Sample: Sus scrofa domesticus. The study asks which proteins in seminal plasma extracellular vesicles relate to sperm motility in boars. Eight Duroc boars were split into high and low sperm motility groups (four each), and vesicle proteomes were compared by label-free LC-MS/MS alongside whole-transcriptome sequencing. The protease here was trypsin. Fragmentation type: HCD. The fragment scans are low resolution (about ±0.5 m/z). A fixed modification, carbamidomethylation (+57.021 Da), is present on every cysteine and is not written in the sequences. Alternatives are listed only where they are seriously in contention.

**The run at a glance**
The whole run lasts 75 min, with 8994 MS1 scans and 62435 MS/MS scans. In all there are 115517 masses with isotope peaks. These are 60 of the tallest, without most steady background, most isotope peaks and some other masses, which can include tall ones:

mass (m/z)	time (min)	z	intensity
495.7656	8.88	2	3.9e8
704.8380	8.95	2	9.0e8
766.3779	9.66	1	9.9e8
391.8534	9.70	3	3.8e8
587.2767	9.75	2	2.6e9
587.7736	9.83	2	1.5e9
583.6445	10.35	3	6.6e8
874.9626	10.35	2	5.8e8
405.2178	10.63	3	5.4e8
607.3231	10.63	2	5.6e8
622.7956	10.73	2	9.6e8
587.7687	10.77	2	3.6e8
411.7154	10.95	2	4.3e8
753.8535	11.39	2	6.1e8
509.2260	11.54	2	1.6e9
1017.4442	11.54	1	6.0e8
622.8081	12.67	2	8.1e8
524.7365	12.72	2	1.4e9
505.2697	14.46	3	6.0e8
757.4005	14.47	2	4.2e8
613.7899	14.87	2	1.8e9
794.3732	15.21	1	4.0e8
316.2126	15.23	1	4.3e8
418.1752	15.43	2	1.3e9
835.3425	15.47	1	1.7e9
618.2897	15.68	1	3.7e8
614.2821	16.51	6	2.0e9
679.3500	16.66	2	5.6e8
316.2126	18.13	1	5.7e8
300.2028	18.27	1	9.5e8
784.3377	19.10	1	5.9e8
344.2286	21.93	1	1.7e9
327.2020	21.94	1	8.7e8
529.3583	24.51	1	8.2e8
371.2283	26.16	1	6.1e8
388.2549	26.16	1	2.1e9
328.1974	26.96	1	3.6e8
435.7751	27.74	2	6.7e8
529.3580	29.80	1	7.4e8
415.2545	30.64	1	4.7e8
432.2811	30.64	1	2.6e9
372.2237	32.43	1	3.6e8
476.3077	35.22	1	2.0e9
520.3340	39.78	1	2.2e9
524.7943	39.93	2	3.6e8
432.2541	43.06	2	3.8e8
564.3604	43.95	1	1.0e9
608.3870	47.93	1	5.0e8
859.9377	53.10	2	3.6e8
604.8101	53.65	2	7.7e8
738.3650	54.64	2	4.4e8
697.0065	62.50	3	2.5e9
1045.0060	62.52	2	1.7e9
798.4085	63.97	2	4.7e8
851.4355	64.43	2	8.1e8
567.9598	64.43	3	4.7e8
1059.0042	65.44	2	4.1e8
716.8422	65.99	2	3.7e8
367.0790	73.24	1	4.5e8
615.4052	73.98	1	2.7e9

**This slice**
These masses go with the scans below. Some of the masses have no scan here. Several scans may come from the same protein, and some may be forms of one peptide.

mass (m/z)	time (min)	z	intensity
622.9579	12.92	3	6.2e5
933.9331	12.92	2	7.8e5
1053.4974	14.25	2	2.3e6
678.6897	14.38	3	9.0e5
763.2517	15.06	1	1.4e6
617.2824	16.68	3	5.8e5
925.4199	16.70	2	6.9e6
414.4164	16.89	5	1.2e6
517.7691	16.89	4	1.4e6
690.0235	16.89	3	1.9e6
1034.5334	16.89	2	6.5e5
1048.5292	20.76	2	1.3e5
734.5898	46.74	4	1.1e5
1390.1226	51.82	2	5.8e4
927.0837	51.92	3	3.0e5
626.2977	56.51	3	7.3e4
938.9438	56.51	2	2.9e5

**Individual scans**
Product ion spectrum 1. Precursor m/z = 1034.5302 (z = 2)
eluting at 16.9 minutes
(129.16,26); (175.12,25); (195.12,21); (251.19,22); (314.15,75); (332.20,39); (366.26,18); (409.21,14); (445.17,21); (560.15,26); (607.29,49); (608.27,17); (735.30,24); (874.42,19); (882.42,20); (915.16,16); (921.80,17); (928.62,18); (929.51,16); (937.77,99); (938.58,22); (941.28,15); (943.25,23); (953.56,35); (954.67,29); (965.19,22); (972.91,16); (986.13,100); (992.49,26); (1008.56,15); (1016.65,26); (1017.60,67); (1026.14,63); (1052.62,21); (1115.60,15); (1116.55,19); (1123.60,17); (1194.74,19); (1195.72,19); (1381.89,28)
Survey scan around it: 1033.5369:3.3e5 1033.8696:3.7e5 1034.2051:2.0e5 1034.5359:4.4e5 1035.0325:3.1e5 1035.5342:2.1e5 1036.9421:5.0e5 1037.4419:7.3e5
Peak annotations: y1 (175.12); b2 (195.12); b3-18 (314.15); b3 (332.20); y3 (409.21); b4 (445.17); b5 (560.15); y5 (607.29); y5 isotope (608.27); y6 (735.30); b8 (874.42); y7 (882.42); y17-18^2 (928.62); y17^2 (937.77); y8 (953.56); y9 (1052.62); b11 (1115.60); y10 (1123.60); y11 (1194.74)
Leading candidate: GHHLDQGEAAVAFKPTPHR - secure
Protein: Epidermal growth factor receptor kinase substrate 8 (EPS8, A0A4X1V8B5)

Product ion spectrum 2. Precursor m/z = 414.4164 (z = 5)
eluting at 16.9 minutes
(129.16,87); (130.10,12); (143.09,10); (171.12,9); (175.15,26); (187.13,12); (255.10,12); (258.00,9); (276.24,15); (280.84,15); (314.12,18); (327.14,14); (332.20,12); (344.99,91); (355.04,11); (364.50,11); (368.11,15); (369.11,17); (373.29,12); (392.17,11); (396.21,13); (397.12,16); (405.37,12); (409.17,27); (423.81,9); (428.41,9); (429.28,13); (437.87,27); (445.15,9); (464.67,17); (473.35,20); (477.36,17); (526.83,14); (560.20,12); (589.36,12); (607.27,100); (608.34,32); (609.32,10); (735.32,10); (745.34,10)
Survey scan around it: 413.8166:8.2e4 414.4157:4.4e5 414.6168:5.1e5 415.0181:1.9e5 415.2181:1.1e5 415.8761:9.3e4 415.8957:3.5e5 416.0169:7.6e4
Same neutral mass as scan 1, at another charge and at about the same time. Recurring here: that scan's b3, b4, b5, y1, y3, y5 and y6.
Peak annotations: y1 (175.15); b5^2 (280.84); b3-18 (314.12); b3 (332.20); b6^2 (344.99); b7^2 (373.29); y3-17 (392.17); y3 (409.17); b8^2 (437.87); b4 (445.15); b9^2 (473.35); y8^2 (477.36); y9^2 (526.83); b5 (560.20); y5 (607.27); y5 isotope (608.34); y6 (735.32); b7 (745.34)
Leading candidate: GHHLDQGEAAVAFKPTPHR - secure
Protein: Epidermal growth factor receptor kinase substrate 8 (EPS8, A0A4X1V8B5)

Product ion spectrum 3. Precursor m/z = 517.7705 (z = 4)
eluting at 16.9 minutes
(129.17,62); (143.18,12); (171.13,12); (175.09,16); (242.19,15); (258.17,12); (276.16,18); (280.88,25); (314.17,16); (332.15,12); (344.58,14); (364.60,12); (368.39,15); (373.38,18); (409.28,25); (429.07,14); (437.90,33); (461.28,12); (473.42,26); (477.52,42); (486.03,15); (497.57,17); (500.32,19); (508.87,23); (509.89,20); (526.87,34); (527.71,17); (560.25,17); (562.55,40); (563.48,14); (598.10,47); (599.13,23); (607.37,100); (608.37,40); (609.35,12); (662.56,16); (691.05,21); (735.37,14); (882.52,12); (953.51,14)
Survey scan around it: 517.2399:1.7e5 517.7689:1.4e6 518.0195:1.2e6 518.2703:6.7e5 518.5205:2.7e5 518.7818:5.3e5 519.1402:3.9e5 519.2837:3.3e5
The same neutral mass as scan 1, in a different charge state and at about the same time. Shared peaks include that scan's b3, b5, y1, y3, y5, y6, y7 and y8.
Peak annotations: y1 (175.09); b5^2 (280.88); b3-18 (314.17); b3 (332.15); b6^2 (344.58); y6^2 (368.39); b7^2 (373.38); y3 (409.28); b8^2 (437.90); b9^2 (473.42); y8^2 (477.52); b10^2 (508.87); y9^2 (526.87); b5 (560.25); y10^2 (562.55); y11^2 (598.10); y5 (607.37); y5 isotope (608.37); y12^2 (662.56); y13^2 (691.05); y6 (735.37); y7 (882.52); y8 (953.51)
Leading candidate: GHHLDQGEAAVAFKPTPHR - secure
Protein: Epidermal growth factor receptor kinase substrate 8 (EPS8, A0A4X1V8B5)

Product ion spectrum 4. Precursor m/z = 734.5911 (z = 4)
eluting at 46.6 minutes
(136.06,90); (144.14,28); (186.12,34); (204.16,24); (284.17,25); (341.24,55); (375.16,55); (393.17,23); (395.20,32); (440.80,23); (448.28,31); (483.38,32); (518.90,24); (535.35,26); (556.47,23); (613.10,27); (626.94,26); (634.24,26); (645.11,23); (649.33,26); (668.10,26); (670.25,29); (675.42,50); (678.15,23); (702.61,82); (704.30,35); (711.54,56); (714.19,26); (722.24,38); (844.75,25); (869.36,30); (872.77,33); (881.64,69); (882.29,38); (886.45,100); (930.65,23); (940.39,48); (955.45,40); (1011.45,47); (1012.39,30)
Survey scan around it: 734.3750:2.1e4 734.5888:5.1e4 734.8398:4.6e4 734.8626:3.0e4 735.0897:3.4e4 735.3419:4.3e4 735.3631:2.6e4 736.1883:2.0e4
Peak annotations: Y immonium (136.06); y3 (395.20); b12^2 (668.10); y6-18 (704.30); b13^2 (711.54); y6 (722.24); y7 (869.36); b17^2 (881.64); y8 (940.39); b9 (955.45); y9 (1011.45); y9 isotope (1012.39)
Leading candidate: RLSTEHSSGSEYSPADGYAAFNNVYGR - probable
Protein: Epidermal growth factor receptor kinase substrate 8 (EPS8, A0A4X1V8B5)

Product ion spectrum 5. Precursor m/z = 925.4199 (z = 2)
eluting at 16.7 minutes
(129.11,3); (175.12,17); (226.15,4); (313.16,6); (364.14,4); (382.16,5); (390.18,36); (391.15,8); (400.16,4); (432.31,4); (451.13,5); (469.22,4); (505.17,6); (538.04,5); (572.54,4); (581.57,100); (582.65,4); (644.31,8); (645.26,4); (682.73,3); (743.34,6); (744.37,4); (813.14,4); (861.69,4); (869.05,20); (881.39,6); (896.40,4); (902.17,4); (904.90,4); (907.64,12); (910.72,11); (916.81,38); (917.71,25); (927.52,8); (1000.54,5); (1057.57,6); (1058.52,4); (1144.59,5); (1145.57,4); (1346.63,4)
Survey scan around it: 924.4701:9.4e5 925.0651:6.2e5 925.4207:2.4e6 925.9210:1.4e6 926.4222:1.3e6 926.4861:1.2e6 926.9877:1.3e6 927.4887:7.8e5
Peak annotations: y1 (175.12); b2 (226.15); b3 (313.16); b4-18 (382.16); y3 (390.18); y3 isotope (391.15); b4 (400.16); b5-18 (469.22); y4 (505.17); y10^2 (538.04); y11^2 (581.57); y5-17 (644.31); y5-17 isotope (645.26); y6-17 (743.34); prec-18^2 (916.81); y9-17 (1000.54); y10-17 (1057.57); y10-17 isotope (1058.52); y11-17 (1144.59); y11-17 isotope (1145.57); y13-17 (1346.63)
Leading candidate: [Gln->pyro-Glu]-QNSSSSDSGGSIVRDSQR - secure
Protein: Epidermal growth factor receptor kinase substrate 8 (EPS8, A0A4X1V8B5)

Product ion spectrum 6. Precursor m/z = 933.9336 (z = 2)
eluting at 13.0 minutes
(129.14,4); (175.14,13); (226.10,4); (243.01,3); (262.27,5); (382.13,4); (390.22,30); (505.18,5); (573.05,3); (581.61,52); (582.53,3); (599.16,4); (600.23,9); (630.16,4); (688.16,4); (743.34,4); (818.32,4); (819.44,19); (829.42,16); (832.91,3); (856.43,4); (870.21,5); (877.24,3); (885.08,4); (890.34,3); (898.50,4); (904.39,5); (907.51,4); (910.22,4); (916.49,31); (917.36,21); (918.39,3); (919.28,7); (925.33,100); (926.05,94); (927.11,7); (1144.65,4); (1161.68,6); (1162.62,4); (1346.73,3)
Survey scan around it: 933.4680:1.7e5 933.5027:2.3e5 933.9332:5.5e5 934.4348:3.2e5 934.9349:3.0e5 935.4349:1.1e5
Compared with scan 5, the neutral mass is about 17.03 Da heavier. Recurring here: scan 5's y1, y3, y4 and y11^2. Shifted by that mass: scan 5's b2 to 243.01.
Peak annotations: y1 (175.14); b2-17 (226.10); b2 (243.01); y3 (390.22); y4 (505.18); y11^2 (581.61); b7-18 (688.16); y6-17 (743.34); y7-17 (856.43); y17^2 (870.21); b10-17 (890.34); b10 (907.51); prec-18^2 (925.33); y11-17 (1144.65); y11 (1161.68); y11 isotope (1162.62); y13-17 (1346.73)
Leading candidate: QNSSSSDSGGSIVRDSQR - probable
Protein: Epidermal growth factor receptor kinase substrate 8 (EPS8, A0A4X1V8B5)

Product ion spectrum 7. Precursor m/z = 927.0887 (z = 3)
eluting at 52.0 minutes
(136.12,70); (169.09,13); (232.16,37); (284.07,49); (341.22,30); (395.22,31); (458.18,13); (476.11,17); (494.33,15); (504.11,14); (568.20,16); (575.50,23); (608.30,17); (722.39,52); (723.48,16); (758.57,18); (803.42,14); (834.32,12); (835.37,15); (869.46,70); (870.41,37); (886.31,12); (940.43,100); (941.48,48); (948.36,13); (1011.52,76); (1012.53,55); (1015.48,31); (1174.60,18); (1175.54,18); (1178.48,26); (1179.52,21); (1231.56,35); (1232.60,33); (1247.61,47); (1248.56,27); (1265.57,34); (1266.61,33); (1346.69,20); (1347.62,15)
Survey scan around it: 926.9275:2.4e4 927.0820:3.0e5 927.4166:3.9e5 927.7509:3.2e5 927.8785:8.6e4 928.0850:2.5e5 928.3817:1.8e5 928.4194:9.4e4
Compared with scan 4, the neutral mass is about 156.09 Da lighter. Recurring here: that scan's y3, y6, y7, y8 and y9. Shifted by that mass, divided by the ion's charge: scan 4's b17^2 to 803.42 (b16^2 here).
Peak annotations: Y immonium (136.12); y2 (232.16); y3 (395.22); y4 (494.33); b5 (568.20); y5 (608.30); y6 (722.39); y6 isotope (723.48); b16^2 (803.42); y7 (869.46); y7 isotope (870.41); b9 (886.31); y8 (940.43); y8 isotope (941.48); y9 (1011.52); y9 isotope (1012.53); b10 (1015.48); y10 (1174.60); b11 (1178.48); b11 isotope (1179.52); y11 (1231.56); y11 isotope (1232.60); b12-18 (1247.61); b12-18 isotope (1248.56); b12 (1265.57); b12 isotope (1266.61); y12 (1346.69); y12 isotope (1347.62)
Leading candidate: LSTEHSSGSEYSPADGYAAFNNVYGR - probable
Protein: Epidermal growth factor receptor kinase substrate 8 (EPS8, A0A4X1V8B5)

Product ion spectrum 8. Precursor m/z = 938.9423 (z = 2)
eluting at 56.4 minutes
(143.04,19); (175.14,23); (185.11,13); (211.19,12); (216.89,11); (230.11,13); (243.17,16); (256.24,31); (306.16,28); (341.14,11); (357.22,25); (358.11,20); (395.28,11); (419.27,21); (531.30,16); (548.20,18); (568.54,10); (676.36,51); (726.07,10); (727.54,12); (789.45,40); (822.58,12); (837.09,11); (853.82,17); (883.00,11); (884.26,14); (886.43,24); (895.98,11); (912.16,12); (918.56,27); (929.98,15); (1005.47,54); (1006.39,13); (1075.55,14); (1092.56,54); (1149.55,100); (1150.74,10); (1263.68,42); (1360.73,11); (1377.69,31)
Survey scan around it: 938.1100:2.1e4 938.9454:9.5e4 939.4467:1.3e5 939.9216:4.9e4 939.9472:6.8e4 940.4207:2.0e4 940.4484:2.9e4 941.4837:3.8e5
Peak annotations: b2 (143.04); y1 (175.14); b3 (256.24); y2 (306.16); a4 (357.22); y3 (419.27); y4-17 (531.30); y4 (548.20); y5 (676.36); y6 (789.45); y7 (918.56); prec-18^2 (929.98); y8 (1005.47); y8 isotope (1006.39); y9-17 (1075.55); y9 (1092.56); y10 (1149.55); y10 isotope (1150.74); y11 (1263.68); y12-17 (1360.73); y12 (1377.69)
Leading candidate: AALEDNNGSSELQEIMR - secure
Protein: Epidermal growth factor receptor kinase substrate 8 (EPS8, A0A4X1V8B5)

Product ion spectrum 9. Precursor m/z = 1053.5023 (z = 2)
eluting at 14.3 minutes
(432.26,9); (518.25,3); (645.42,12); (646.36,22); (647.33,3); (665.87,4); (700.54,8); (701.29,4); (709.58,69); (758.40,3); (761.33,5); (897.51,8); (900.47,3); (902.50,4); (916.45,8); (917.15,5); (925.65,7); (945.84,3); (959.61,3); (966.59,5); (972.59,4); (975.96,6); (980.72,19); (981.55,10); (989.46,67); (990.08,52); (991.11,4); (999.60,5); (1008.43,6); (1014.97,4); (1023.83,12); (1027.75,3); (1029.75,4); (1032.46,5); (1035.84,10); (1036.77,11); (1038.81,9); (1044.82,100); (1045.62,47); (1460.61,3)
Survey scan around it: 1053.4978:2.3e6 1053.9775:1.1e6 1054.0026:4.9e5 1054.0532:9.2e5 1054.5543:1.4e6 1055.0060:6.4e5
Compared with scan 5, this peptide measures about 256.16 Da heavier. Moved by the same mass, divided by the ion's charge: that scan's y3 to 646.36 (y5 here), y4 to 761.33 (y6 here), y10^2 to 665.87 (y12^2 here), y11^2 to 709.58 (y13^2 here).
Peak annotations: y5 (646.36); y5 isotope (647.33); y12^2 (665.87); y13-18^2 (700.54); y13^2 (709.58); y6 (761.33); y17^2 (897.51); y7-17 (900.47); b19^2 (980.72); y8-17 (999.60); prec-18^2 (1044.82); b15 (1460.61)
Leading candidate: [Gln->pyro-Glu]-QNSSSSDSGGSIVRDSQRQK - probable
Protein: Epidermal growth factor receptor kinase substrate 8 (EPS8, A0A4X1V8B5)

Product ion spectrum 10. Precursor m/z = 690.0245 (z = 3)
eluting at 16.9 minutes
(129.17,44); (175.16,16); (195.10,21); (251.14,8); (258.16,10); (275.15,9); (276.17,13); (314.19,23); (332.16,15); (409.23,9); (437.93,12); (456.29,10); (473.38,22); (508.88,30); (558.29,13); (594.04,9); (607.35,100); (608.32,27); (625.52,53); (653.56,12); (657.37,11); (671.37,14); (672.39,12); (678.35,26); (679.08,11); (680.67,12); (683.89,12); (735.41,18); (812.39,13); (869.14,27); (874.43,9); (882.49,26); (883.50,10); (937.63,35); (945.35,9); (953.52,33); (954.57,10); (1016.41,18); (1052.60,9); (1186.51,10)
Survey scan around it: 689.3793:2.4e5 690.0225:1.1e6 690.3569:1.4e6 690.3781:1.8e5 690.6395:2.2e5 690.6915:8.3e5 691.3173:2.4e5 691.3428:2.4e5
The same neutral mass as scan 3, in a different charge state and at about the same time. Recurring here: that scan's b9^2, b10^2, y1, y3, y5, y6, y7 and y8.
Peak annotations: y1 (175.16); b2 (195.10); b3-18 (314.19); b3 (332.16); y3 (409.23); b8^2 (437.93); b9^2 (473.38); b10^2 (508.88); b11^2 (558.29); b12^2 (594.04); y5 (607.35); y5 isotope (608.32); y17^3 (625.52); y12-18^2 (653.56); b6-17 or y18^3 (671.37); y6 (735.41); y15^2 (812.39); y16^2 (869.14); b8 (874.43); y7 (882.49); y7 isotope (883.50); y17^2 (937.63); b9 (945.35); y8 (953.52); y8 isotope (954.57); b10 (1016.41); y9 (1052.60); b12 (1186.51)
Leading candidate: GHHLDQGEAAVAFKPTPHR - secure
Protein: Epidermal growth factor receptor kinase substrate 8 (EPS8, A0A4X1V8B5)

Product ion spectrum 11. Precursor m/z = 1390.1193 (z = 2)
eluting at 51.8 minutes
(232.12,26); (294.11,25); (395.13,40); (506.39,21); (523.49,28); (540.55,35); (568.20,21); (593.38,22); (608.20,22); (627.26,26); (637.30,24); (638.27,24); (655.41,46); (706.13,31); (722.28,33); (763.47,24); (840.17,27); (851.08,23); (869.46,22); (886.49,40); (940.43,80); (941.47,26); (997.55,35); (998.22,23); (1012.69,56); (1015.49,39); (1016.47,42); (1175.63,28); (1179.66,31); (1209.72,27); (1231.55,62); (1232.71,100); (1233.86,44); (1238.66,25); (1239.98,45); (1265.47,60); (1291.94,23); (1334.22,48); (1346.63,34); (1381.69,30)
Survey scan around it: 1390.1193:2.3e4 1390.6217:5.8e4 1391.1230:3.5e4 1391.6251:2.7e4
The same neutral mass as scan 7, at another charge and at about the same time. The peaks in common include that scan's y2, y3, y5, y6, y7, y8, y11 and y12.
Peak annotations: y2 (232.12); y3 (395.13); b5 (568.20); y5 (608.20); a6 (627.26); b6-18 (637.30); b6-17 (638.27); b6 (655.41); y6 (722.28); y7 (869.46); b9 (886.49); y8 (940.43); y8 isotope (941.47); b10 (1015.49); y11 (1231.55); y23^2 (1239.98); b12 (1265.47); y12 (1346.63)
Leading candidate: LSTEHSSGSEYSPADGYAAFNNVYGR - secure
Protein: Epidermal growth factor receptor kinase substrate 8 (EPS8, A0A4X1V8B5)

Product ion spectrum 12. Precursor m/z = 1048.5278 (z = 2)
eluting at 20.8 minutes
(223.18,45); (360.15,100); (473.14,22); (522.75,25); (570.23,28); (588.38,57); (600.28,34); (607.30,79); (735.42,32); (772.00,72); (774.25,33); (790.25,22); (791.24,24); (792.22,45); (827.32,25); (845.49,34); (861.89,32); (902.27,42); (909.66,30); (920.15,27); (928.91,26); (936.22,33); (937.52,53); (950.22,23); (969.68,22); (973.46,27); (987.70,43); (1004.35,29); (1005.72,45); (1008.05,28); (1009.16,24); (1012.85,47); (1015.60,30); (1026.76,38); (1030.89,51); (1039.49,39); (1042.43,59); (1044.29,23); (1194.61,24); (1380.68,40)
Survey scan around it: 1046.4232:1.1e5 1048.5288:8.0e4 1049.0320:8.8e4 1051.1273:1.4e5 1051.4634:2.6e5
Compared with scan 3, the neutral mass is about 27.99 Da heavier. Recurring here: that scan's y5 and y6. Moved by the same mass, divided by the ion's charge: scan 3's b3 to 360.15, b5 to 588.38, b10^2 to 522.75.
Peak annotations: b2 (223.18); b3 (360.15); b4 (473.14); b10^2 (522.75); b5-18 (570.23); b5 (588.38); y5 (607.30); y6 (735.42); b8 (902.27); y17^2 (937.52); b9 (973.46); prec-18^2 (1039.49); b10 (1044.29); y11 (1194.61); y13 (1380.68)
Leading candidate: [Formyl]-GHHLDQGEAAVAFKPTPHR - probable
Protein: Epidermal growth factor receptor kinase substrate 8 (EPS8, A0A4X1V8B5)

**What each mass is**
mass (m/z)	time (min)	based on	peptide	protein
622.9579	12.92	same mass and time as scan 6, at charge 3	QNSSSSDSGGSIVRDSQR	EPS8
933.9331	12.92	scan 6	QNSSSSDSGGSIVRDSQR	EPS8
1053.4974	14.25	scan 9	[Gln->pyro-Glu]-QNSSSSDSGGSIVRDSQRQK	EPS8
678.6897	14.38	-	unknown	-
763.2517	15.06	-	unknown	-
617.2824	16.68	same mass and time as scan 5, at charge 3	[Gln->pyro-Glu]-QNSSSSDSGGSIVRDSQR	EPS8
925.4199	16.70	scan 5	[Gln->pyro-Glu]-QNSSSSDSGGSIVRDSQR	EPS8
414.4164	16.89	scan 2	GHHLDQGEAAVAFKPTPHR	EPS8
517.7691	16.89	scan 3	GHHLDQGEAAVAFKPTPHR	EPS8
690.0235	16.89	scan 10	GHHLDQGEAAVAFKPTPHR	EPS8
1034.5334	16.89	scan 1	GHHLDQGEAAVAFKPTPHR	EPS8
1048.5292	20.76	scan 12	[Formyl]-GHHLDQGEAAVAFKPTPHR	EPS8
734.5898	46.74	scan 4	RLSTEHSSGSEYSPADGYAAFNNVYGR	EPS8
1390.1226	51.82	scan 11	LSTEHSSGSEYSPADGYAAFNNVYGR	EPS8
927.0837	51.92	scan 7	LSTEHSSGSEYSPADGYAAFNNVYGR	EPS8
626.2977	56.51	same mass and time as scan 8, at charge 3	AALEDNNGSSELQEIMR	EPS8
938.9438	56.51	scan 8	AALEDNNGSSELQEIMR	EPS8

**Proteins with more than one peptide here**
- Scans 1, 2, 3, 4, 5, 6, 7, 8, 9, 10, 11 and 12: 6 peptides of Epidermal growth factor receptor kinase substrate 8 (EPS8, A0A4X1V8B5). These scans cover residues 490-535, 670-689 and 795-811 of its 835 residues.